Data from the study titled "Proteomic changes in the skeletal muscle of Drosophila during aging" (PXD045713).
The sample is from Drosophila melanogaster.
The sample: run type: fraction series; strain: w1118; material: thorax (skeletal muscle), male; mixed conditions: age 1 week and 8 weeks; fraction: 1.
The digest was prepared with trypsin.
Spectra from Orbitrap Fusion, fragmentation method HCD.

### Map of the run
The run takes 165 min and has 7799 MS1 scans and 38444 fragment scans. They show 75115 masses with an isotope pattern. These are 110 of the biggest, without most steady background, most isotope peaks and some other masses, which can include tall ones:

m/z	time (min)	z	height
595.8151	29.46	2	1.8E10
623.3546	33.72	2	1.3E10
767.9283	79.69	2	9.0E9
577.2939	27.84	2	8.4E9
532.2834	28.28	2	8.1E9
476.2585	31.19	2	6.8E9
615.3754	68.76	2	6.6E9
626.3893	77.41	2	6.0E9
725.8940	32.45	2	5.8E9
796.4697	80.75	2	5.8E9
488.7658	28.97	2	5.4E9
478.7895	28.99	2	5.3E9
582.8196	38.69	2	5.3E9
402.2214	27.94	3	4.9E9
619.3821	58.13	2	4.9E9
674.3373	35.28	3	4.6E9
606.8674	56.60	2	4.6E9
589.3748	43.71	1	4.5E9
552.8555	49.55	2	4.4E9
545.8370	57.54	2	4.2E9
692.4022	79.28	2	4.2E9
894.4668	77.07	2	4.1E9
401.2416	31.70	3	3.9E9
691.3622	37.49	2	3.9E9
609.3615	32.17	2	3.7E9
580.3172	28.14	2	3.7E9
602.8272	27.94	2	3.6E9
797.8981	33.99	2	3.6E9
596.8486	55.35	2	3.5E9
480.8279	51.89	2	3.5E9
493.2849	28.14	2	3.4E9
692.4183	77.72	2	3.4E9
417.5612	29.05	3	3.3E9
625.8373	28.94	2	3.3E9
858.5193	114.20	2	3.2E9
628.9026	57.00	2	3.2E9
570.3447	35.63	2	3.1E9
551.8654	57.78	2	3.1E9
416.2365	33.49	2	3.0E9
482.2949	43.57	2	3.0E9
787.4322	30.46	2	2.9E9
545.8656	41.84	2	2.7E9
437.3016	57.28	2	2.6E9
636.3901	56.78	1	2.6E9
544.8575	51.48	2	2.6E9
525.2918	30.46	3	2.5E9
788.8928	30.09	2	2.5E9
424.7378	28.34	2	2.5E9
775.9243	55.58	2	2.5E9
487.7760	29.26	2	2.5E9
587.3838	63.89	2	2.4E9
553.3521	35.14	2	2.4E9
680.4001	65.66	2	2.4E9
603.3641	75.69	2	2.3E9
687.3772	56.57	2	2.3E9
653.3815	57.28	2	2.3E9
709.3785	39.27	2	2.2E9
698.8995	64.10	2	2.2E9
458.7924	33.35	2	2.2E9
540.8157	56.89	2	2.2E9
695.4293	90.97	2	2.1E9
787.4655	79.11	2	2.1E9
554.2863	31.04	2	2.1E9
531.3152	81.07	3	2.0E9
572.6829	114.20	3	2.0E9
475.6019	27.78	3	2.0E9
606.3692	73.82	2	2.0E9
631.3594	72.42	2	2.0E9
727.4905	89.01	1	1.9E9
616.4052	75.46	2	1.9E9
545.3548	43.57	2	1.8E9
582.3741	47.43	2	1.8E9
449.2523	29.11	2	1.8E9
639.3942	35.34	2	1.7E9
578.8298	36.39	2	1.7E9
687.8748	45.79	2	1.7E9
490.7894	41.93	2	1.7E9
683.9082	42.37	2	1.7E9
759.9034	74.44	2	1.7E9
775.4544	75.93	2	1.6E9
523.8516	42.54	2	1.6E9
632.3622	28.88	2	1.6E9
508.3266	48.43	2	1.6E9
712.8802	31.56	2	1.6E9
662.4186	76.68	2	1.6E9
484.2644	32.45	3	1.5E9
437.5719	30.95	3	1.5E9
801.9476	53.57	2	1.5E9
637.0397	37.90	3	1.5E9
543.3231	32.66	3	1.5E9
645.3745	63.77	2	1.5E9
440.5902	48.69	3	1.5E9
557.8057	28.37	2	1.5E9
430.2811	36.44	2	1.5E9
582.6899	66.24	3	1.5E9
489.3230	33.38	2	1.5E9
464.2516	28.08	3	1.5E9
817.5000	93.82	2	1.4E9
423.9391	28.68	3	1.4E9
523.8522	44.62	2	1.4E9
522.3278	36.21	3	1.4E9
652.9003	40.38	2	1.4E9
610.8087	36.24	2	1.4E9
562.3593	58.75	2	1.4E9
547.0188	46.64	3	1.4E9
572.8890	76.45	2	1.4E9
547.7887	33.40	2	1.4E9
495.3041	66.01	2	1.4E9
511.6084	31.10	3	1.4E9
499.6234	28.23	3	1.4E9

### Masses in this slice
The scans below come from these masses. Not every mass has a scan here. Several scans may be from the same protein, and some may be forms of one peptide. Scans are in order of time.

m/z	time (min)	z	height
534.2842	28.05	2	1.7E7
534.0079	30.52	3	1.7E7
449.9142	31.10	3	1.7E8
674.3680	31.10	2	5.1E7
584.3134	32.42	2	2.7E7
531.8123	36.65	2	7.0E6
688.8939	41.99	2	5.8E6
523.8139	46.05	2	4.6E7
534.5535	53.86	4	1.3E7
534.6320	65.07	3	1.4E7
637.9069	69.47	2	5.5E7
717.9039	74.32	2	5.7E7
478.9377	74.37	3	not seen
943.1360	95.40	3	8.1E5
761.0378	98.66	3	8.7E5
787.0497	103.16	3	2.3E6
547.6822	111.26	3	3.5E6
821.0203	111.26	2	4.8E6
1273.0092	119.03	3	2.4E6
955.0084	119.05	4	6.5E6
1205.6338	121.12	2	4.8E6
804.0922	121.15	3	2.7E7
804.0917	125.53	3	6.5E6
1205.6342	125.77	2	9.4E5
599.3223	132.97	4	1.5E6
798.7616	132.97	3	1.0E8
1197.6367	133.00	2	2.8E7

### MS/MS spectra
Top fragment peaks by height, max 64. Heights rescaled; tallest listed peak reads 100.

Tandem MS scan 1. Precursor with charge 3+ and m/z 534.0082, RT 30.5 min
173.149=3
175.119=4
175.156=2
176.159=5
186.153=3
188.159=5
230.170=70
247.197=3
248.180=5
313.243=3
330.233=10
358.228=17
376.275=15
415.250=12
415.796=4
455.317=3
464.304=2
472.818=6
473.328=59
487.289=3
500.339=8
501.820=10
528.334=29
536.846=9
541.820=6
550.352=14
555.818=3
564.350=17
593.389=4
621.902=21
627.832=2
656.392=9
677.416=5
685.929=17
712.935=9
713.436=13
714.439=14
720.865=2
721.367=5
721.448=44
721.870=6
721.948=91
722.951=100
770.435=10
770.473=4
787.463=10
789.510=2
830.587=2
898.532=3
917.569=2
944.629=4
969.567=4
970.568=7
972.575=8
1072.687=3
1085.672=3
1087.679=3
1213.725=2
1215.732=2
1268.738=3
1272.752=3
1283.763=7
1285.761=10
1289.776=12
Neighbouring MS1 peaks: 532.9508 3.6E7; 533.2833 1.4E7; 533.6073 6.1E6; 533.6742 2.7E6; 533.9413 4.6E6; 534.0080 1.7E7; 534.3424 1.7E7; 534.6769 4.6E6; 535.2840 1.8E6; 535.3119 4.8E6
Explained peaks: 230.170 -> cleaved tag, 473.328 -> y2, 528.334 -> b3, 621.902 -> y7^2, 358.228 -> b1, 564.350 -> b6^2, 376.275 -> y1, 415.250 -> b2, 330.233 -> a1, 770.435 -> b5, 656.392 -> b4, 536.846 -> y5^2, 500.339 -> a3, 472.818 -> y4^2, 944.629 -> y4, 415.796 -> y3^2, 593.389 -> y6^2, 1072.687 -> y5, 455.317 -> y2-H2O, 464.304 -> y4-NH3^2, 830.587 -> y3
Interpretation: (tmt)-QGIQNK(tmt)PK(tmt)
Reliability: 0.99
Protein: Intermembrane lipid transfer protein Vps13 (Vps13, A1Z713)

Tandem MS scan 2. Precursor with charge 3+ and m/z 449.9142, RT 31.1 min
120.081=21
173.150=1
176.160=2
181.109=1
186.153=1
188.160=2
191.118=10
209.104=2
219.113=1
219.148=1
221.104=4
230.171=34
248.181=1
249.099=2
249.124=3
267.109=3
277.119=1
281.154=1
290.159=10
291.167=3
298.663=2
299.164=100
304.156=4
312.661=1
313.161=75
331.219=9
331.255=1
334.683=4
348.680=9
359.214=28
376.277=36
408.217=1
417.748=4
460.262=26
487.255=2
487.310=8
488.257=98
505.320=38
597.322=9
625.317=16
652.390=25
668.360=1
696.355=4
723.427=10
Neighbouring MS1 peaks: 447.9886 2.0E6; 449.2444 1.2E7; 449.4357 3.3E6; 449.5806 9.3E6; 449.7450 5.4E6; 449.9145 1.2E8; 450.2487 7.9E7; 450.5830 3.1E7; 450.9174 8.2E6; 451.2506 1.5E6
Explained peaks: 488.257 -> b2, 313.161 -> b3^2, 505.320 -> y2, 376.277 -> y1, 230.171 -> cleaved tag, 359.214 -> b1, 460.262 -> a2, 652.390 -> y3, 120.081 -> imm. F, 625.317 -> b3, 191.118 -> int. AF-CO, 723.427 -> y4, 331.219 -> a1, 348.680 -> b4^2, 597.322 -> a3, 487.310 -> y2-H2O, 304.156 -> b3-H2O^2, 696.355 -> b4, 249.124 -> int. FE-CO, 267.109 -> int. EH, 249.099 -> int. EH-H2O, 209.104 -> int. HA, 219.113 -> int. AF, 668.360 -> a4, 181.109 -> int. HA-CO, 277.119 -> int. FE
Interpretation: (tmt)-EEHAFEK(tmt)
Reliability: 0.99
Protein: Autophagy-related 8a, isoform A (Atg8a, Q9W2S2)

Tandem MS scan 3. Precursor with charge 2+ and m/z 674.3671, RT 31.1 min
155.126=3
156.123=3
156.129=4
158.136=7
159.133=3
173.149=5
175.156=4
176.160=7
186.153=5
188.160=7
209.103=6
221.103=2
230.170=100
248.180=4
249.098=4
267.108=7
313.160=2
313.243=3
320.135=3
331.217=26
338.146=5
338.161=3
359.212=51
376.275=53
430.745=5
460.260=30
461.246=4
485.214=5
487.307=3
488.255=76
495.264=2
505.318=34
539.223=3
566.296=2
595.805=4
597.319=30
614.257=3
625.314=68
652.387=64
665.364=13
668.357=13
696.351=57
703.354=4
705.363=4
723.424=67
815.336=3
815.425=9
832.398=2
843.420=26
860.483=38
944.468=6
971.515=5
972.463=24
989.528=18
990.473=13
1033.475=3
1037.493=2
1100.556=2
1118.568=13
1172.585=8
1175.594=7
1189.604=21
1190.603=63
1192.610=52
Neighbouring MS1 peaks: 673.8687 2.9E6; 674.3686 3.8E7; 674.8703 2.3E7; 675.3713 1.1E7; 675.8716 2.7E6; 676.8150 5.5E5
Same neutral mass as scan 2, in a different charge state and at about the same time. The peaks in common include that scan's b1, b2, b3, b4, y1, y2, y3 and y4.
Explained peaks: 230.170 -> cleaved tag, 488.255 -> b2, 625.314 -> b3, 723.424 -> y4, 652.387 -> y3, 696.351 -> b4, 376.275 -> y1, 359.212 -> b1, 860.483 -> y5, 505.318 -> y2, 597.319 -> a3, 460.260 -> a2, 331.217 -> a1, 843.420 -> b5, 972.463 -> b6, 989.528 -> y6, 668.357 -> a4, 665.364 -> precursor-H2O^2, 815.425 -> a5, 267.108 -> int. EH, 209.103 -> int. HA, 944.468 -> a6, 338.146 -> int. EHA, 430.745 -> y5^2, 971.515 -> y6-H2O, 485.214 -> int. EHAF, 249.098 -> int. EH-H2O, 487.307 -> y2-H2O, 320.135 -> int. EHA-H2O, 495.264 -> y6^2
Interpretation: (tmt)-EEHAFEK(tmt)
Reliability: 0.99
Protein: Autophagy-related 8a, isoform A (Atg8a, Q9W2S2)

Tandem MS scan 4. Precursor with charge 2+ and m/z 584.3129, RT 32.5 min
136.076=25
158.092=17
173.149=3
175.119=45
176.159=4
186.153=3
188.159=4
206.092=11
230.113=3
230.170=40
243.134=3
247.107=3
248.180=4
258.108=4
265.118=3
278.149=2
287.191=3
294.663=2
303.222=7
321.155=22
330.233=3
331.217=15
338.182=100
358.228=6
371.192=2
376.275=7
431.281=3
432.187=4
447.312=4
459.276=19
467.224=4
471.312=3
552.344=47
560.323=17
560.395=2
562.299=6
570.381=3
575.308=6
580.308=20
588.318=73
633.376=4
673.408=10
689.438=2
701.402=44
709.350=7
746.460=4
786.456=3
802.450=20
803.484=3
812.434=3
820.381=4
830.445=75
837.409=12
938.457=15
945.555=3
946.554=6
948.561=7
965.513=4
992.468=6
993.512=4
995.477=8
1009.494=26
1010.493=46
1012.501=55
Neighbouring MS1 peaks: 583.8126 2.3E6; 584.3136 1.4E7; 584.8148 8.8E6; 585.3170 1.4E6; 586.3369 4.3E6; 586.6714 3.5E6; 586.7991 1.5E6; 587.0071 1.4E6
Explained peaks: 338.182 -> y2, 830.445 -> b5, 588.318 -> b3, 175.119 -> y1, 701.402 -> b4, 230.170 -> cleaved tag, 136.076 -> imm. Y, 321.155 -> y2-NH3, 802.450 -> a5, 580.308 -> y4, 459.276 -> b2, 158.092 -> y1-NH3, 560.323 -> a3, 331.217 -> b1, 837.409 -> y6, 673.408 -> a4, 303.222 -> a1, 709.350 -> y5, 575.308 -> precursor-H2O^2, 562.299 -> y4-H2O, 258.108 -> int. QE, 965.513 -> a6, 467.224 -> y3, 993.512 -> b6, 820.381 -> y6-NH3, 431.281 -> a2, 243.134 -> int. EL, 812.434 -> b5-H2O, 230.113 -> int. QE-CO, 371.192 -> int. QEL
Interpretation: (tmt)-TQELEYR
Reliability: 0.99
Protein: Serine/threonine-protein kinase Tao (Tao, Q0KHQ5)

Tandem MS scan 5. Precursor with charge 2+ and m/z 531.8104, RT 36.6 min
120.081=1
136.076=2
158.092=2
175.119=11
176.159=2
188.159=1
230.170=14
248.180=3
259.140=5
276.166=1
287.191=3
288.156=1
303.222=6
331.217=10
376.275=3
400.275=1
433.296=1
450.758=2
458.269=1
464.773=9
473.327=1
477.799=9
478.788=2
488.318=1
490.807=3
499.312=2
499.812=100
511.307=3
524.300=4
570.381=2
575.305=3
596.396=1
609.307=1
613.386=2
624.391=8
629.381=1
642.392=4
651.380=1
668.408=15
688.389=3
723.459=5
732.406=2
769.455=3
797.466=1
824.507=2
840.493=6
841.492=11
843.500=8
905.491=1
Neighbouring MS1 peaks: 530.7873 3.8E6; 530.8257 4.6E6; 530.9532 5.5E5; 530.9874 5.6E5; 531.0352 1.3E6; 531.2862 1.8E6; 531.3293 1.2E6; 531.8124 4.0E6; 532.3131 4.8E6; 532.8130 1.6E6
Explained peaks: 499.812 -> precursor-CH4SO^2, 668.408 -> y6-CH4SO, 230.170 -> cleaved tag, 175.119 -> y1, 331.217 -> b1, 624.391 -> b4-CH4SO, 303.222 -> a1, 723.459 -> b5-CH4SO, 259.140 -> y2-NH3, 511.307 -> b3-CH4SO, 575.305 -> b3, 688.389 -> b4, 158.092 -> y1-NH3, 824.507 -> b6-CH4SO, 732.406 -> y6, 488.318 -> y4, 400.275 -> a2, 276.166 -> y2
Interpretation: (tmt)-TPM(ox)LVTR
Reliability: 0.99
Protein: Protein windpipe (wdp, Q9W266)

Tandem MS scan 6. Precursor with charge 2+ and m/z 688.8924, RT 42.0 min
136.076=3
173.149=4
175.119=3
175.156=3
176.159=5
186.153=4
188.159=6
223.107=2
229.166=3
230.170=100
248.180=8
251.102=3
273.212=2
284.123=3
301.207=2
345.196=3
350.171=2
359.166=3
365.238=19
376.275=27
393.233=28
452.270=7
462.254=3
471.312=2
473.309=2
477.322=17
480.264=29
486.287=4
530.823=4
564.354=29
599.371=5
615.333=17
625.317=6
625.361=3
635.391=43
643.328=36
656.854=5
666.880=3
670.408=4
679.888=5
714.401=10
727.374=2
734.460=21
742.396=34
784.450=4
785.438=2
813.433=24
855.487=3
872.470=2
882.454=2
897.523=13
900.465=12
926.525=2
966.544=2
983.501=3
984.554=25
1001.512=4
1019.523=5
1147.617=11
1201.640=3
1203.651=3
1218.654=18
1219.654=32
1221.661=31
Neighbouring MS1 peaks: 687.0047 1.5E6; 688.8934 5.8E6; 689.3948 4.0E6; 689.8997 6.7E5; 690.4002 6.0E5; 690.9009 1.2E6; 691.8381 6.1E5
Explained peaks: 230.170 -> cleaved tag, 635.391 -> y4, 643.328 -> b3, 742.396 -> b4, 480.264 -> b2, 564.354 -> y3, 393.233 -> b1, 376.275 -> y1, 984.554 -> y7, 813.433 -> b5, 734.460 -> y5, 365.238 -> a1, 615.333 -> a3, 477.322 -> y2, 897.523 -> y6, 900.465 -> b6, 714.401 -> a4, 452.270 -> a2, 625.317 -> b3-H2O, 679.888 -> precursor-H2O^2, 1001.512 -> b7, 983.501 -> b7-H2O, 251.102 -> int. SY, 462.254 -> b2-H2O, 136.076 -> imm. Y, 882.454 -> b6-H2O, 872.470 -> a6, 785.438 -> a5, 350.171 -> int. SYV, 966.544 -> y7-H2O, 223.107 -> int. SY-CO
Interpretation: (tmt)-YSYVASTK(tmt)
Reliability: 0.99
Protein: Catenin alpha (alpha-Cat, P35220)

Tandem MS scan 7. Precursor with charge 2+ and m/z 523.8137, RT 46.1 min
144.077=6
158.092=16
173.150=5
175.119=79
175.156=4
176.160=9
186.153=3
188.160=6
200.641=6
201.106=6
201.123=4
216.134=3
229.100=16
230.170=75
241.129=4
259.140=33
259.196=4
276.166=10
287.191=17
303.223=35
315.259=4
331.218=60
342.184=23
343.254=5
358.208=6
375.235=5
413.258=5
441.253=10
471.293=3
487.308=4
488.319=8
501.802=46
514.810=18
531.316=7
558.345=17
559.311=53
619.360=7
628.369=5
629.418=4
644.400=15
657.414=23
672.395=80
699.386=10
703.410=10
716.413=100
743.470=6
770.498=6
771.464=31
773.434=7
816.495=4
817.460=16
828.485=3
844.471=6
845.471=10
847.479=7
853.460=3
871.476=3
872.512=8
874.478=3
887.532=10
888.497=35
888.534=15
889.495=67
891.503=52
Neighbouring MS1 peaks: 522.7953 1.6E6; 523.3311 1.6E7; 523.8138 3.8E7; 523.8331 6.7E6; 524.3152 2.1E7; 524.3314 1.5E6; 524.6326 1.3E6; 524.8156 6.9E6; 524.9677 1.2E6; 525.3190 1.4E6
Against scan 5, the neutral mass is about 15.99 Da lighter. Recurring here: scan 5's b1, y1, y2 and y4. Shifted by that mass: scan 5's b3 to 559.311, b4 to 672.395, y6 to 716.413.
Explained peaks: 716.413 -> y6, 672.395 -> b4, 175.119 -> y1, 230.170 -> cleaved tag, 331.218 -> b1, 559.311 -> b3, 303.223 -> a1, 259.140 -> y2-NH3, 771.464 -> b5, 342.184 -> int. PML, 514.810 -> precursor-H2O^2, 158.092 -> y1-NH3, 229.100 -> int. PM, 644.400 -> a4, 276.166 -> y2, 441.253 -> int. PMLV, 699.386 -> y6-NH3, 872.512 -> b6, 488.319 -> y4, 619.360 -> y5, 531.316 -> a3, 358.208 -> y3-NH3, 743.470 -> a5, 201.106 -> int. PM-CO, 375.235 -> y3, 201.123 -> int. VT, 471.293 -> y4-NH3
Interpretation: (tmt)-TPMLVTR
Reliability: 0.99
Protein: Protein windpipe (wdp, Q9W266)

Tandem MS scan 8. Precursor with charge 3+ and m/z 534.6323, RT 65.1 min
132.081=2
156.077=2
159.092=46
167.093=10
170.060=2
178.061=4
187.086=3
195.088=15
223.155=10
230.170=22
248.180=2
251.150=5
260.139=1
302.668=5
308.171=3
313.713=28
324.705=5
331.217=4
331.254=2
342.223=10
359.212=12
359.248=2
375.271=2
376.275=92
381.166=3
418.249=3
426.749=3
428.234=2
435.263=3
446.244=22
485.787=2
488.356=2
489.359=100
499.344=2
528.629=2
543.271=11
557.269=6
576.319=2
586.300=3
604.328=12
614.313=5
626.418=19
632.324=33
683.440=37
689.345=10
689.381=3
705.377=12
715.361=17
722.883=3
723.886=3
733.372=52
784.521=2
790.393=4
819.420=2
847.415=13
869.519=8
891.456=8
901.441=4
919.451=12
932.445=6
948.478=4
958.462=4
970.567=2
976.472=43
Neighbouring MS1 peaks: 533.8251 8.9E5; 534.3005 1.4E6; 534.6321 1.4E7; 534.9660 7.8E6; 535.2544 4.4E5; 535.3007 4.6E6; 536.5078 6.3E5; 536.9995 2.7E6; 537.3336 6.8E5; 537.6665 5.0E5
Explained peaks: 489.359 -> y2, 376.275 -> y1, 733.372 -> b4, 159.092 -> imm. W, 976.472 -> b6, 683.440 -> y4, 632.324 -> b3, 313.713 -> y3^2, 446.244 -> b2, 230.170 -> cleaved tag, 626.418 -> y3, 715.361 -> b4-H2O, 195.088 -> int. GH, 359.212 -> b1, 604.328 -> a3, 705.377 -> a4, 919.451 -> b5, 223.155 -> int. HI-CO, 342.223 -> y4^2, 167.093 -> int. GH-CO, 891.456 -> a5, 869.519 -> y5, 557.269 -> b7^2, 251.150 -> int. HI, 614.313 -> b3-H2O, 901.441 -> b5-H2O, 331.217 -> a1, 958.462 -> b6-H2O, 948.478 -> a6, 381.166 -> int. WGH, 418.249 -> a2, 435.263 -> y5^2, 308.171 -> int. GHI, 426.749 -> y5-NH3^2, 970.567 -> y6, 359.248 -> y1-NH3, 528.629 -> precursor-H2O^3, 485.787 -> y6^2, 428.234 -> b2-H2O
Interpretation: (tmt)-ESWTWGHIK(tmt)
Reliability: 0.99
Protein: Intermembrane lipid transfer protein Vps13 (Vps13, A1Z713)

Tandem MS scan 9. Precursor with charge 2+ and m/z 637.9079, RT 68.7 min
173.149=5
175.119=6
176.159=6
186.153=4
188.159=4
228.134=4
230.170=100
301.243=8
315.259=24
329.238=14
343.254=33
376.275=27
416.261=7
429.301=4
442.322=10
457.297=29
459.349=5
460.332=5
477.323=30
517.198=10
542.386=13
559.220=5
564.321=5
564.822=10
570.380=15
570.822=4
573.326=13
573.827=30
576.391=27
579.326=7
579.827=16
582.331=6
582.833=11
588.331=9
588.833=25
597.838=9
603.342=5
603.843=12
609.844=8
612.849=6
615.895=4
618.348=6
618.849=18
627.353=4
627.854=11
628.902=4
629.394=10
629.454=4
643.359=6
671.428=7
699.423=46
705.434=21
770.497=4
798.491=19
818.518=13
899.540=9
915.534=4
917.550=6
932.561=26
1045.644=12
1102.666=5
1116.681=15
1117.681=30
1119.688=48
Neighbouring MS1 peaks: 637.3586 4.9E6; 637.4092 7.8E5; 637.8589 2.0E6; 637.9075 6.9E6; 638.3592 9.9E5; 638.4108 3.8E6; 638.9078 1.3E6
Explained peaks: 230.170 -> cleaved tag, 699.423 -> b4, 343.254 -> b1, 477.323 -> y2, 457.297 -> b2, 376.275 -> y1, 576.391 -> y3, 932.561 -> y6, 315.259 -> a1, 705.434 -> y4, 798.491 -> b5, 570.380 -> b3, 542.386 -> a3, 818.518 -> y5, 629.394 -> precursor-NH3^2, 899.540 -> b6, 671.428 -> a4, 429.301 -> a2, 915.534 -> y6-NH3, 628.902 -> precursor-H2O^2, 770.497 -> a5
Interpretation: (tmt)-LNLEVTK(tmt)
Reliability: 0.99
Protein: Carboxylic ester hydrolase (Est-Q, Q9VP25)

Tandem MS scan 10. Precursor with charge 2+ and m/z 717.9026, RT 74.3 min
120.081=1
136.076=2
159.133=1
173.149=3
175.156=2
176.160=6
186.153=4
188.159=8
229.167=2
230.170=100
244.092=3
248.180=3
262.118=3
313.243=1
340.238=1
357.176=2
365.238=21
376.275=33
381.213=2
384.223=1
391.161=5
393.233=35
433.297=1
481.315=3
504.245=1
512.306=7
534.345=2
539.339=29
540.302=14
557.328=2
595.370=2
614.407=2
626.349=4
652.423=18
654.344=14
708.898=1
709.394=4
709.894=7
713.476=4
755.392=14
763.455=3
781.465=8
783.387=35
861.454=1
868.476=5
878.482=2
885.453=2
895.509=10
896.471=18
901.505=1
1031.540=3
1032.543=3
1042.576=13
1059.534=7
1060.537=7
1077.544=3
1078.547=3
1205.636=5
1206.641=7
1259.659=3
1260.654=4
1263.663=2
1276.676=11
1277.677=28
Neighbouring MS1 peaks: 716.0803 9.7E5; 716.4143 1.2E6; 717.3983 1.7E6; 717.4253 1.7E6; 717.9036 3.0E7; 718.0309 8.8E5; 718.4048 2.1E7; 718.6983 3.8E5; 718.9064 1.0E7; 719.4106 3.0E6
Explained peaks: 230.170 -> cleaved tag, 393.233 -> b1, 783.387 -> b4, 376.275 -> y1, 539.339 -> y2, 365.238 -> a1, 652.423 -> y3, 896.471 -> b5, 654.344 -> b3, 755.392 -> a4, 540.302 -> b2, 1042.576 -> y6, 895.509 -> y5, 781.465 -> y4, 1060.537 -> b6 isotope, 512.306 -> a2, 709.894 -> precursor-NH3^2 isotope, 1059.534 -> b6, 868.476 -> a5, 391.161 -> int. FNE, 709.394 -> precursor-NH3^2, 626.349 -> a3, 262.118 -> int. FN, 244.092 -> int. NE, 763.455 -> y4-H2O, 1032.543 -> a6 isotope, 1031.540 -> a6, 136.076 -> imm. Y, 357.176 -> int. NEL, 878.482 -> y5-NH3, 120.081 -> imm. F, 708.898 -> precursor-H2O^2, 504.245 -> int. FNEL
Interpretation: (tmt)-YFNELYK(tmt)
Reliability: 0.99
Protein: SD01848p (CPT2, Q8MQY1)

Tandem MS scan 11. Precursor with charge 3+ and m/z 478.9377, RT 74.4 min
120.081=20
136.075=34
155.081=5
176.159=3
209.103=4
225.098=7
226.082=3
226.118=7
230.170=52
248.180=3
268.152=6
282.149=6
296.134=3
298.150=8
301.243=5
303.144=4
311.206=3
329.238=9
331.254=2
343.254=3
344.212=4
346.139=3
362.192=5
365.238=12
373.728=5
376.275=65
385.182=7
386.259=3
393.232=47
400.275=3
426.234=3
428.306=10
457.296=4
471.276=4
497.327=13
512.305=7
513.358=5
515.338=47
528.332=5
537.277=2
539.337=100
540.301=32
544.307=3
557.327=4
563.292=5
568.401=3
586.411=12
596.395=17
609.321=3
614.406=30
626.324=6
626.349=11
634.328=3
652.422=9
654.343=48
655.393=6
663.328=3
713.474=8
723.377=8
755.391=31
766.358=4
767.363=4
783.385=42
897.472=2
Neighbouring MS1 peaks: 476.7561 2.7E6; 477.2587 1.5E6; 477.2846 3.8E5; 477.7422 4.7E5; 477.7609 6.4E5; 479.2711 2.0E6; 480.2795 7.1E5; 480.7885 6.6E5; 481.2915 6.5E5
The same neutral mass as scan 10, at another charge and at about the same time. The peaks in common include scan 10's b1, b2, b3, b4, y1, y2 and y3.
Explained peaks: 539.337 -> y2, 376.275 -> y1, 230.170 -> cleaved tag, 654.343 -> b3, 393.232 -> b1, 783.385 -> b4, 136.075 -> imm. Y, 540.301 -> b2, 755.391 -> a4, 120.081 -> imm. F, 365.238 -> a1, 626.349 -> a3, 652.422 -> y3, 512.305 -> a2, 766.358 -> b4-NH3
Interpretation: (tmt)-YFNELYK(tmt)
Reliability: 0.99
Protein: SD01848p (CPT2, Q8MQY1)

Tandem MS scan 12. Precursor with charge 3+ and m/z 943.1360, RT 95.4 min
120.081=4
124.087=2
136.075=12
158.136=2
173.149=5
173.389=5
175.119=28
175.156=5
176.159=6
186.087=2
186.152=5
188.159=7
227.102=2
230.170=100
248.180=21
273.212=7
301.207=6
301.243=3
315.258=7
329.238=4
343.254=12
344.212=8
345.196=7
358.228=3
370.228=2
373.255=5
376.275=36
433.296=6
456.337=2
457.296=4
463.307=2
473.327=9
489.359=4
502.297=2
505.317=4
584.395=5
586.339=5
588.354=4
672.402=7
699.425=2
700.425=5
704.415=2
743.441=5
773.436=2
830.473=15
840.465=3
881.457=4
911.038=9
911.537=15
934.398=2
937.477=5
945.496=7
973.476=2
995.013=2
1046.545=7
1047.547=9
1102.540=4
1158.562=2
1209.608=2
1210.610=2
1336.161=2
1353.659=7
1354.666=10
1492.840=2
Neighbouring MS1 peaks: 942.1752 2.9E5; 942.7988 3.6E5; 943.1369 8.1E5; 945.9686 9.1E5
Explained peaks: 230.170 -> cleaved tag, 175.119 -> y1, 830.473 -> y8, 136.075 -> imm. Y, 1354.666 -> y13 isotope, 273.212 -> a1, 1353.659 -> y13, 672.402 -> y6, 1046.545 -> y10, 945.496 -> y9, 301.207 -> b1, 743.441 -> y7, 373.255 -> y3, 502.297 -> y4, 1210.610 -> y11 isotope, 1209.608 -> y11
Interpretation: [+229.1629]-ACAILNGCQGQSVGSYTDSAGLEVVR
Reliability: 0.90
Protein: alanine transaminase (Alat, Q9VYD9)

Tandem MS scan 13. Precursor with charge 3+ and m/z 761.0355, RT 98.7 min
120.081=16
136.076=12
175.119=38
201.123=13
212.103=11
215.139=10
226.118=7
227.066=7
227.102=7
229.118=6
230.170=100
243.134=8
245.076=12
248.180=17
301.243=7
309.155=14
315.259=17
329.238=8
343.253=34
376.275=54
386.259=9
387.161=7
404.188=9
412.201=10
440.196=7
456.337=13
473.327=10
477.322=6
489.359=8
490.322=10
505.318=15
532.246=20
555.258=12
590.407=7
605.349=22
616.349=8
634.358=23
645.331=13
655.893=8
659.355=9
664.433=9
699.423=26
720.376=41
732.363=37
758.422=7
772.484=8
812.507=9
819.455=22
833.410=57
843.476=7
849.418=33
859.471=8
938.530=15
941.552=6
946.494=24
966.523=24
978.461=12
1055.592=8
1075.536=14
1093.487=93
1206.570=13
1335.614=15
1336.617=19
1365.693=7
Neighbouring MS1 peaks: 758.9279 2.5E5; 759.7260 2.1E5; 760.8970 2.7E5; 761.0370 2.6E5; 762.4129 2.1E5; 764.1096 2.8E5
Explained peaks: 230.170 -> cleaved tag, 1093.487 -> b7, 833.410 -> y7, 720.376 -> b4, 175.119 -> y1, 732.363 -> y6, 343.253 -> b1, 849.418 -> b5, 946.494 -> y8, 605.349 -> b3, 532.246 -> y4, 1336.617 -> b9 isotope, 315.259 -> a1, 120.081 -> imm. F, 1335.614 -> b9, 1075.536 -> y9, 645.331 -> y5, 201.123 -> int. SL, 1206.570 -> b8, 245.076 -> int. DE, 978.461 -> b6, 490.322 -> b2, 215.139 -> int. IT, 404.188 -> y3, 243.134 -> int. LE, 227.066 -> int. DE-H2O, 387.161 -> y3-NH3, 229.118 -> int. DL
Interpretation: (tmt)-LFDDEEDLEITSLQNDR
Reliability: 0.99
Protein: GM06687p (Lint-1, Q95S76)

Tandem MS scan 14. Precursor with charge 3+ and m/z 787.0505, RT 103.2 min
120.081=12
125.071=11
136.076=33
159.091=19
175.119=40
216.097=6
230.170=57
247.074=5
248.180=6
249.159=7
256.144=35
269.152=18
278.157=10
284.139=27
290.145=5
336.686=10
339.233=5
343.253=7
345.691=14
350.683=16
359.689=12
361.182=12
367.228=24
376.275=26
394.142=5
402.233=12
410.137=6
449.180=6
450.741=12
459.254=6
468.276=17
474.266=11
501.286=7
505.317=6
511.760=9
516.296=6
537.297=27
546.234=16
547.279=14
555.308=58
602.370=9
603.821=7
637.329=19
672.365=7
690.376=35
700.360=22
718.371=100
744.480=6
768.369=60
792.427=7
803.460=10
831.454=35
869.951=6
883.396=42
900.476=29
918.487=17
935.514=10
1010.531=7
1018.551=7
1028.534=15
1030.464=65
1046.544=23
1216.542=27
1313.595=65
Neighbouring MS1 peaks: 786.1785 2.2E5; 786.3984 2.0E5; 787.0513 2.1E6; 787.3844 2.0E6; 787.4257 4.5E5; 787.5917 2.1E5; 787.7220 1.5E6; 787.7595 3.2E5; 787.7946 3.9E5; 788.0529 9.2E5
Explained peaks: 718.371 -> b4, 1313.595 -> y10, 1030.464 -> y8, 768.369 -> y6, 555.308 -> b3, 230.170 -> cleaved tag, 883.396 -> y7, 175.119 -> y1, 256.144 -> int. PW-CO, 690.376 -> a4, 831.454 -> b5, 136.076 -> imm. Y, 900.476 -> b6-H2O, 284.139 -> int. PW, 537.297 -> b3-H2O, 1216.542 -> y9, 367.228 -> b1, 1046.544 -> b7, 700.360 -> b4-H2O, 637.329 -> y5, 159.091 -> imm. W, 269.152 -> b3-H2O^2, 918.487 -> b6, 468.276 -> b2, 350.683 -> b4-H2O^2, 546.234 -> int. PWFD, 1028.534 -> b7-H2O, 450.741 -> b6-H2O^2, 361.182 -> y3, 120.081 -> imm. F, 359.689 -> b4^2, 474.266 -> y4, 803.460 -> a5, 278.157 -> b3^2, 1018.551 -> a7, 449.180 -> int. WFD, 410.137 -> int. DMY, 216.097 -> int. SQ, 247.074 -> int. DM, 339.233 -> a1, 290.145 -> y2, 394.142 -> int. FDM
Interpretation: (tmt)-HTSYISQPWFDMYLADR
Reliability: 0.99
Protein: SD01848p (CPT2, Q8MQY1)

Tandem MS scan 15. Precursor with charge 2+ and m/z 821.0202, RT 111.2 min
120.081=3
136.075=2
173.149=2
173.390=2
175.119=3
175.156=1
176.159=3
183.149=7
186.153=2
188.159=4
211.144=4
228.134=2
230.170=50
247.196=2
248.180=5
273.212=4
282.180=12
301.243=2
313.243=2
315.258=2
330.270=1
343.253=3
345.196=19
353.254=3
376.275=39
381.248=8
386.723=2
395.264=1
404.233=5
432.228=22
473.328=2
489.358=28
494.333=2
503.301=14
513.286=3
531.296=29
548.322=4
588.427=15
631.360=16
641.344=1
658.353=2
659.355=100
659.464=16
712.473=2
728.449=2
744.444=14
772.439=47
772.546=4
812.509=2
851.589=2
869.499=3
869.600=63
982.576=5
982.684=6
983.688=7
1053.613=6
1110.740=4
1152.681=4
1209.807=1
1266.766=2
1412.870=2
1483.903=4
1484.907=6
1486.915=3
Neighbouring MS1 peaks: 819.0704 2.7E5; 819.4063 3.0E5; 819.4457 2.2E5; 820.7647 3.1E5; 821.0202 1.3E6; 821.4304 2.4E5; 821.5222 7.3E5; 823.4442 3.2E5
Explained peaks: 659.355 -> b4, 869.600 -> y6, 230.170 -> cleaved tag, 772.439 -> b5, 376.275 -> y1, 531.296 -> b3, 489.358 -> y2, 432.228 -> b2, 345.196 -> b1, 659.464 -> y4, 631.360 -> a4, 588.427 -> y3, 503.301 -> a3, 744.444 -> a5, 282.180 -> int. PIA, 381.248 -> int. PIAV, 183.149 -> int. IP-CO, 983.688 -> y7 isotope, 982.684 -> y7, 1053.613 -> b8, 404.233 -> a2, 982.576 -> b7, 1110.740 -> y8, 211.144 -> int. IP, 772.546 -> y5, 1152.681 -> b9, 513.286 -> b3-H2O, 812.509 -> precursor-NH3^2, 494.333 -> int. PIAVL, 228.134 -> int. VQ, 641.344 -> b4-H2O, 395.264 -> int. IPIA, 1209.807 -> y9
Interpretation: (tmt)-DSVQIPIAVLK(tmt)
Reliability: 0.99
Protein: Nucleoplasmin-like protein (Nlp, Q27415)

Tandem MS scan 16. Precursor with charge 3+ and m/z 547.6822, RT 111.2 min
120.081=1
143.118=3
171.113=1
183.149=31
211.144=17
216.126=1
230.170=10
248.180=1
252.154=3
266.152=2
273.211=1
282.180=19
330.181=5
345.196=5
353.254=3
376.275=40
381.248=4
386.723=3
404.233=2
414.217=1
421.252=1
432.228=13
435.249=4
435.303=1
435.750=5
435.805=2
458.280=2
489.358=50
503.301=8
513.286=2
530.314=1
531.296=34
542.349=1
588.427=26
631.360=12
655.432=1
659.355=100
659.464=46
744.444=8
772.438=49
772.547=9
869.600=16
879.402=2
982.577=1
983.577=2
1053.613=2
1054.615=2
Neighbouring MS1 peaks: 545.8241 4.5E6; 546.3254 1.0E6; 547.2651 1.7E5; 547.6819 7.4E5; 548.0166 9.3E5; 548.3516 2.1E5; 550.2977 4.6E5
The same neutral mass as scan 15, in a different charge state and at about the same time. Shared peaks include that scan's b7, b8, y1, y2, y3, y4, y5 and y6.
Explained peaks: 659.355 -> b4, 489.358 -> y2, 772.438 -> b5, 659.464 -> y4, 376.275 -> y1, 531.296 -> b3, 183.149 -> int. IP-CO, 588.427 -> y3, 282.180 -> int. PIA, 211.144 -> int. IP, 869.600 -> y6, 432.228 -> b2, 631.360 -> a4, 230.170 -> cleaved tag, 772.547 -> y5, 744.444 -> a5, 503.301 -> a3, 345.196 -> b1, 381.248 -> int. PIAV, 143.118 -> int. AV-CO, 404.233 -> a2, 513.286 -> b3-H2O, 1054.615 -> b8 isotope, 1053.613 -> b8, 983.577 -> b7 isotope, 982.577 -> b7, 171.113 -> int. AV, 414.217 -> b2-H2O, 435.303 -> y6^2
Interpretation: (tmt)-DSVQIPIAVLK(tmt)
Reliability: 0.99
Protein: Nucleoplasmin-like protein (Nlp, Q27415)

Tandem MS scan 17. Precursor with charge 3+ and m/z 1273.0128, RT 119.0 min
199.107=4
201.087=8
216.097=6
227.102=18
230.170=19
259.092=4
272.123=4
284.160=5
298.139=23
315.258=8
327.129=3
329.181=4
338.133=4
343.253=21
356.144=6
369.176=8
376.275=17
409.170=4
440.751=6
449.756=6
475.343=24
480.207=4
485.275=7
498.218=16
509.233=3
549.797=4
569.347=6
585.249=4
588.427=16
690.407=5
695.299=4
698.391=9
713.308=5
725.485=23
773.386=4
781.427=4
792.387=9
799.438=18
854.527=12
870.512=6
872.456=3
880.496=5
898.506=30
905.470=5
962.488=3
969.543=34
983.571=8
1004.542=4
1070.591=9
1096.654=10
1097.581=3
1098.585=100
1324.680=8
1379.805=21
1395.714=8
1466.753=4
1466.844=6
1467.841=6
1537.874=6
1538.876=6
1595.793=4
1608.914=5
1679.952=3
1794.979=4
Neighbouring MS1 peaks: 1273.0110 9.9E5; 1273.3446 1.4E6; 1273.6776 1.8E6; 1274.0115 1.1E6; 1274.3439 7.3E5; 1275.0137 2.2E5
Explained peaks: 1098.585 -> b8, 969.543 -> b7, 898.506 -> b6, 475.343 -> y2, 725.485 -> y4, 298.139 -> int. AEP, 343.253 -> b1, 1379.805 -> y10, 230.170 -> cleaved tag, 799.438 -> b5, 227.102 -> int. PE, 376.275 -> y1, 498.218 -> int. PEAAE, 588.427 -> y3, 854.527 -> y5, 1096.654 -> y7, 698.391 -> b4, 1070.591 -> a8, 369.176 -> int. PEAA, 1324.680 -> b10, 983.571 -> y6, 315.258 -> a1, 1395.714 -> b11, 201.087 -> int. AE, 1467.841 -> y11 isotope, 1538.876 -> y12 isotope, 1466.844 -> y11, 216.097 -> int. SQ, 356.144 -> int. PEE, 1537.874 -> y12, 870.512 -> a6, 569.347 -> b3, 1608.914 -> y13, 690.407 -> y10^2, 880.496 -> b6-H2O, 284.160 -> int. PSV, 1794.979 -> y15, 1595.793 -> b13, 781.427 -> b5-H2O, 199.107 -> int. PE-CO, 1466.753 -> b12, 259.092 -> int. EE, 329.181 -> int. SQL, 338.133 -> int. PEE-H2O, 272.123 -> int. EAA, 585.249 -> int. PEAAES, 1679.952 -> y14, 509.233 -> int. LEEH
Interpretation: (tmt)-LPEETVAEPEAAESQLVDAAASPSVLEEHIVK(tmt)
Reliability: 0.99
Protein: Protein windpipe (wdp, Q9W266)

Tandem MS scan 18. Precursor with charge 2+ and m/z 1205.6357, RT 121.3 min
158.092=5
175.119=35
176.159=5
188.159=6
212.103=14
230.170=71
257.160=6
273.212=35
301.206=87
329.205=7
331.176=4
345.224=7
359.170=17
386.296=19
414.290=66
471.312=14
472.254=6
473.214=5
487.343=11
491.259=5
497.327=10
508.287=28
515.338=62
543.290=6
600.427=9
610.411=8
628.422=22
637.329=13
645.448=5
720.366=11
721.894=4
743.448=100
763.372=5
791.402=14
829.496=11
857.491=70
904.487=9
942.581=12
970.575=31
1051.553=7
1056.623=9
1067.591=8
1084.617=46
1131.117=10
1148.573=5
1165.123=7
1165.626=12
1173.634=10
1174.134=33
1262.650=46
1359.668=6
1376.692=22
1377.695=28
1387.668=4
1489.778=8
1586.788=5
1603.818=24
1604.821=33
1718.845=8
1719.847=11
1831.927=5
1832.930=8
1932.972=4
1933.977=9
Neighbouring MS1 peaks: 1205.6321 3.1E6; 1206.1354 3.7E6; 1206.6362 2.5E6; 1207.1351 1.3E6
Explained peaks: 743.448 -> b5, 301.206 -> b1, 230.170 -> cleaved tag, 857.491 -> b6, 414.290 -> b2, 515.338 -> b3, 1262.650 -> y11-CH4SO, 1084.617 -> b8, 273.212 -> a1, 175.119 -> y1, 1604.821 -> y14-CH4SO isotope, 970.575 -> b7, 508.287 -> y4, 1377.695 -> y12-CH4SO isotope, 1603.818 -> y14-CH4SO, 628.422 -> b4, 1376.692 -> y12-CH4SO, 386.296 -> a2, 359.170 -> int. PNF, 212.103 -> int. NP, 791.402 -> y7-CH4SO, 637.329 -> y5, 942.581 -> a7, 1719.847 -> y15-CH4SO isotope, 487.343 -> a3, 829.496 -> a6, 720.366 -> y6-CH4SO, 497.327 -> b3-H2O, 1173.634 -> precursor-CH4SO^2, 600.427 -> a4, 904.487 -> y8-CH4SO, 1056.623 -> a8, 1933.977 -> y17-CH4SO isotope, 1067.591 -> b8-NH3, 610.411 -> b4-H2O, 1718.845 -> y15-CH4SO, 1832.930 -> y16-CH4SO isotope, 1489.778 -> y13-CH4SO, 1051.553 -> y9-CH4SO, 345.224 -> y3, 257.160 -> y2-NH3, 472.254 -> int. PNFI, 543.290 -> int. PNFIA, 491.259 -> y4-NH3, 473.214 -> int. NPNF, 158.092 -> y1-NH3, 1831.927 -> y16-CH4SO, 1932.972 -> y17-CH4SO
Interpretation: (tmt)-ALTLDNINPNFIAM(ox)EYAVR
Reliability: 0.99
Protein: alanine transaminase (Alat, Q9VYD9)

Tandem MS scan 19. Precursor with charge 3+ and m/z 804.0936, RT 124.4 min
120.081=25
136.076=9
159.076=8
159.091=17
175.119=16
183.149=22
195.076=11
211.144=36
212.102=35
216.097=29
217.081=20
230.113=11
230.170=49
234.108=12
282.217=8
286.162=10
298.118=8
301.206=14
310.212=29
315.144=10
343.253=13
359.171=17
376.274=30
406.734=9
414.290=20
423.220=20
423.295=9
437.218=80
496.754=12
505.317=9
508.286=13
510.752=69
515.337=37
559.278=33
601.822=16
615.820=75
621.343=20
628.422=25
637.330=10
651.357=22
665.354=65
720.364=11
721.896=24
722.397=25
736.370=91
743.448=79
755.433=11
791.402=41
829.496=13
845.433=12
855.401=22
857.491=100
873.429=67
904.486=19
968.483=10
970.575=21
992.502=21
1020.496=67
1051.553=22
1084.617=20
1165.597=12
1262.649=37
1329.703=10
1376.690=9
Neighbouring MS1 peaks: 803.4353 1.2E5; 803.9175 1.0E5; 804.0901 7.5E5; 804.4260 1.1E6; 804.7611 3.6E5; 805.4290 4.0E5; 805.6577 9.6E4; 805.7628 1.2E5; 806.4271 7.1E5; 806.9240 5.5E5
Same neutral mass as scan 18, at another charge, but 3 min later. Recurring here: scan 18's b4, b5, b6, b7, b8, y1, y4 and y5.
Explained peaks: 857.491 -> b6, 743.448 -> b5, 230.170 -> cleaved tag, 791.402 -> y7-CH4SO, 1262.649 -> y11-CH4SO, 515.337 -> b3, 120.081 -> imm. F, 628.422 -> b4, 1051.553 -> y9-CH4SO, 855.401 -> y7, 970.575 -> b7, 1084.617 -> b8, 414.290 -> b2, 904.486 -> y8-CH4SO, 359.171 -> int. PNF, 175.119 -> y1, 301.206 -> b1, 829.496 -> a6, 508.286 -> y4, 1165.597 -> y10-CH4SO, 720.364 -> y6-CH4SO, 637.330 -> y5, 968.483 -> y8, 136.076 -> imm. Y, 1376.690 -> y12-CH4SO
Interpretation: (tmt)-ALTLDNINPNFIAM(ox)EYAVR
Reliability: 0.99
Protein: alanine transaminase (Alat, Q9VYD9)

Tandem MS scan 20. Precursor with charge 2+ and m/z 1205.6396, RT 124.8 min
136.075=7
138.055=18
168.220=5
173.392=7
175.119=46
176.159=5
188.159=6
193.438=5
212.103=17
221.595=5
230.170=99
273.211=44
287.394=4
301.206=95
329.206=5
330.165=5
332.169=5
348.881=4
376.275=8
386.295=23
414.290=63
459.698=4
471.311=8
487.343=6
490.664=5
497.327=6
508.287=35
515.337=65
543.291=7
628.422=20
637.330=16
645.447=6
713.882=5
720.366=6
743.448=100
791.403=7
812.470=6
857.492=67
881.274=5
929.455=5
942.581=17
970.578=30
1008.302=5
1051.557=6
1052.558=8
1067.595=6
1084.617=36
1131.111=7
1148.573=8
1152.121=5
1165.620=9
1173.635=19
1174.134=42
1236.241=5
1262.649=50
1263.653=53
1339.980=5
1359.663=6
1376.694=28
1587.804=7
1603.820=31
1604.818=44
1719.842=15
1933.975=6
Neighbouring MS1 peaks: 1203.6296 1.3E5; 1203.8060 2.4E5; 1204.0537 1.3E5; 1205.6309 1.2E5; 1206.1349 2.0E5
Same neutral mass as scan 19, at another charge and at about the same time. The peaks in common include scan 19's b4, b5, b6, b7, b8, y1, y4 and y5.
Explained peaks: 743.448 -> b5, 230.170 -> cleaved tag, 301.206 -> b1, 857.492 -> b6, 515.337 -> b3, 414.290 -> b2, 1263.653 -> y11-CH4SO isotope, 1262.649 -> y11-CH4SO, 175.119 -> y1, 273.211 -> a1, 1604.818 -> y14-CH4SO isotope, 1174.134 -> precursor-CH4SO^2 isotope, 1084.617 -> b8, 508.287 -> y4, 1603.820 -> y14-CH4SO, 970.578 -> b7, 1376.694 -> y12-CH4SO, 386.295 -> a2, 628.422 -> b4, 1173.635 -> precursor-CH4SO^2, 942.581 -> a7, 212.103 -> int. NP, 637.330 -> y5, 136.075 -> imm. Y, 543.291 -> int. PNFIA, 791.403 -> y7-CH4SO, 487.343 -> a3, 1067.595 -> b8-NH3, 720.366 -> y6-CH4SO, 1051.557 -> y9-CH4SO, 497.327 -> b3-H2O, 330.165 -> int. TLD
Interpretation: (tmt)-ALTLDNINPNFIAM(ox)EYAVR
Reliability: 0.99
Protein: alanine transaminase (Alat, Q9VYD9)

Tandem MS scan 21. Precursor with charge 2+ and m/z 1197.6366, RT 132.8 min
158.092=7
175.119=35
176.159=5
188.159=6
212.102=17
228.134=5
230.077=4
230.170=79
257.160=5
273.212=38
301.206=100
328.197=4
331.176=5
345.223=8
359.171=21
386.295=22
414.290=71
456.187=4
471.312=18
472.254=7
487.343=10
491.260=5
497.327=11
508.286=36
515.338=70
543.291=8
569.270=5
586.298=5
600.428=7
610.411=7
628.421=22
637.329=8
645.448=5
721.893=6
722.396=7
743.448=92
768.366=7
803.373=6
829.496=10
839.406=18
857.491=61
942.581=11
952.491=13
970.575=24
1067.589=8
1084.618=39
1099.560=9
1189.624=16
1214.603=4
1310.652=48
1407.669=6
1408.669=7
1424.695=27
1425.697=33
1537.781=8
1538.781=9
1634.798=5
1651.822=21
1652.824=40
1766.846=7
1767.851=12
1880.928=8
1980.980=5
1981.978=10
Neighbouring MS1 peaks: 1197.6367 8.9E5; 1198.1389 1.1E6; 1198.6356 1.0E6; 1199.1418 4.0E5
Compared with scan 18, the neutral mass is about 16.00 Da lighter. The peaks in common include scan 18's b5, b6, b7, b8, y1, y3, y4 and y5.
Explained peaks: 301.206 -> b1, 743.448 -> b5, 230.170 -> cleaved tag, 414.290 -> b2, 515.338 -> b3, 857.491 -> b6, 1310.652 -> y11, 1652.824 -> y14 isotope, 1084.618 -> b8, 273.212 -> a1, 508.286 -> y4, 175.119 -> y1, 1425.697 -> y12 isotope, 1424.695 -> y12, 970.575 -> b7, 628.421 -> b4, 386.295 -> a2, 1651.822 -> y14, 359.171 -> int. PNF, 839.406 -> y7, 212.102 -> int. NP, 952.491 -> y8, 1767.851 -> y15 isotope, 942.581 -> a7, 497.327 -> b3-H2O, 1981.978 -> y17 isotope, 829.496 -> a6, 487.343 -> a3, 1099.560 -> y9, 1538.781 -> y13 isotope, 543.291 -> int. PNFIA, 345.223 -> y3, 1537.781 -> y13, 1067.589 -> b8-NH3, 637.329 -> y5, 472.254 -> int. PNFI, 1408.669 -> y12-NH3 isotope, 1766.846 -> y15, 610.411 -> b4-H2O, 600.428 -> a4, 768.366 -> y6, 158.092 -> y1-NH3, 1407.669 -> y12-NH3, 257.160 -> y2-NH3, 1634.798 -> y14-NH3, 228.134 -> int. NI, 491.260 -> y4-NH3, 1980.980 -> y17, 230.077 -> int. DN, 328.197 -> y3-NH3
Interpretation: (tmt)-ALTLDNINPNFIAMEYAVR
Reliability: 0.99
Protein: alanine transaminase (Alat, Q9VYD9)

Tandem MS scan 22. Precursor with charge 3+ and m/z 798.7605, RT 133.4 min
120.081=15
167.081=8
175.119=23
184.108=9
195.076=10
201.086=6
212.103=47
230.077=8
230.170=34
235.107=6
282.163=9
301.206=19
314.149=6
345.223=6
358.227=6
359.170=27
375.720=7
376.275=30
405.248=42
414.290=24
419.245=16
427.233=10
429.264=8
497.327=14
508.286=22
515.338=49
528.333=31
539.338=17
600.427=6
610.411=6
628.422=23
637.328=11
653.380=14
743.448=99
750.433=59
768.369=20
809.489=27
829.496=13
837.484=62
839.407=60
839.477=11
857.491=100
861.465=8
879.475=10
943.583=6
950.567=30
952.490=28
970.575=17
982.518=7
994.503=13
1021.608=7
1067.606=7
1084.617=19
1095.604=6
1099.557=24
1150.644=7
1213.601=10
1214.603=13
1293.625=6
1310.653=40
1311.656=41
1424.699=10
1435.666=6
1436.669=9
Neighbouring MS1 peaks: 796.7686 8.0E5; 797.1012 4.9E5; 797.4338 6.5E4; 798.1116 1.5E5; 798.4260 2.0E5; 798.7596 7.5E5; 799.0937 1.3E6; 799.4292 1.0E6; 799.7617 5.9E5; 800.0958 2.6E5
Same neutral mass as scan 21, in a different charge state. Recurring here: that scan's y4, y5, y6, y7, y8, y9, y11 and y12.
Explained peaks: 857.491 -> b6, 743.448 -> b5, 839.407 -> y7, 515.338 -> b3, 212.103 -> int. NP, 1311.656 -> y11 isotope, 1310.653 -> y11, 230.170 -> cleaved tag, 952.490 -> y8, 359.170 -> int. PNF, 414.290 -> b2, 1099.557 -> y9, 628.422 -> b4, 175.119 -> y1, 508.286 -> y4, 768.369 -> y6, 1084.617 -> b8, 301.206 -> b1, 970.575 -> b7, 120.081 -> imm. F, 497.327 -> b3-H2O, 829.496 -> a6, 1214.603 -> y10 isotope, 637.328 -> y5, 839.477 -> b6-H2O, 1213.601 -> y10, 1424.699 -> y12, 184.108 -> int. NP-CO, 230.077 -> int. DN, 600.427 -> a4, 345.223 -> y3, 610.411 -> b4-H2O, 235.107 -> int. YA, 1293.625 -> y11-NH3
Interpretation: (tmt)-ALTLDNINPNFIAMEYAVR
Reliability: 0.99
Protein: alanine transaminase (Alat, Q9VYD9)

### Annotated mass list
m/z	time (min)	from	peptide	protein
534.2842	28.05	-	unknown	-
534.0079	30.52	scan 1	(tmt)-QGIQNK(tmt)PK(tmt)	Vps13
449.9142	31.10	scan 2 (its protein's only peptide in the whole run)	(tmt)-EEHAFEK(tmt)	Atg8a (rests on one peptide)
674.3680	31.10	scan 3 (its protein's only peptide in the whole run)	(tmt)-EEHAFEK(tmt)	Atg8a (rests on one peptide)
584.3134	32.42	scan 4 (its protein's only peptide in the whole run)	(tmt)-TQELEYR	Tao (rests on one peptide)
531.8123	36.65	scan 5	(tmt)-TPM(ox)LVTR	wdp
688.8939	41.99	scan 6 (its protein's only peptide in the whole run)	(tmt)-YSYVASTK(tmt)	alpha-Cat (rests on one peptide)
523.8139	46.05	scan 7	(tmt)-TPMLVTR	wdp
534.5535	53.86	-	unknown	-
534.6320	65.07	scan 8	(tmt)-ESWTWGHIK(tmt)	Vps13
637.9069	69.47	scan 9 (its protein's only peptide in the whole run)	(tmt)-LNLEVTK(tmt)	Est-Q (rests on one peptide)
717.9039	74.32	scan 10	(tmt)-YFNELYK(tmt)	CPT2
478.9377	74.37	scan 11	(tmt)-YFNELYK(tmt)	CPT2
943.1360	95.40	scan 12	[+229.1629]-ACAILNGCQGQSVGSYTDSAGLEVVR	Alat
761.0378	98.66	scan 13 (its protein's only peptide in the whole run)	(tmt)-LFDDEEDLEITSLQNDR	Lint-1 (rests on one peptide)
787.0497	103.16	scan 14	(tmt)-HTSYISQPWFDMYLADR	CPT2
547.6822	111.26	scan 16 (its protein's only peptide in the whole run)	(tmt)-DSVQIPIAVLK(tmt)	Nlp (rests on one peptide)
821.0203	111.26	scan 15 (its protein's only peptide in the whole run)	(tmt)-DSVQIPIAVLK(tmt)	Nlp (rests on one peptide)
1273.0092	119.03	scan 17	(tmt)-LPEETVAEPEAAESQLVDAAASPSVLEEHIVK(tmt)	wdp
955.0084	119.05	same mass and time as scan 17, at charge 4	(tmt)-LPEETVAEPEAAESQLVDAAASPSVLEEHIVK(tmt)	wdp
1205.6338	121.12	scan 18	(tmt)-ALTLDNINPNFIAM(ox)EYAVR	Alat
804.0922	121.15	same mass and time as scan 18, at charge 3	(tmt)-ALTLDNINPNFIAM(ox)EYAVR	Alat
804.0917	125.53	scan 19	(tmt)-ALTLDNINPNFIAM(ox)EYAVR	Alat
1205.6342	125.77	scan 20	(tmt)-ALTLDNINPNFIAM(ox)EYAVR	Alat
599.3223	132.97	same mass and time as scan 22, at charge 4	(tmt)-ALTLDNINPNFIAMEYAVR	Alat
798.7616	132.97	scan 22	(tmt)-ALTLDNINPNFIAMEYAVR	Alat
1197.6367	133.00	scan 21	(tmt)-ALTLDNINPNFIAMEYAVR	Alat

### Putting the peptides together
- Scans 1 and 8: 2 peptides of Intermembrane lipid transfer protein Vps13 (Vps13, A1Z713). These scans cover residues 347-355 and 3078-3085 of its 3321 residues.
- Scans 5, 7 and 17: 2 peptides of Protein windpipe (wdp, Q9W266). These scans cover residues 294-325 and 645-651 of its 677 residues.
- Scans 10, 11 and 14: 2 peptides of SD01848p (CPT2, Q8MQY1). These scans cover residues 133-149 and 417-423 of its 696 residues.
- Scans 12, 18, 19, 20, 21 and 22: 2 peptides of alanine transaminase (Alat, Q9VYD9). These scans cover residues 100-118 and 188-213 of its 575 residues.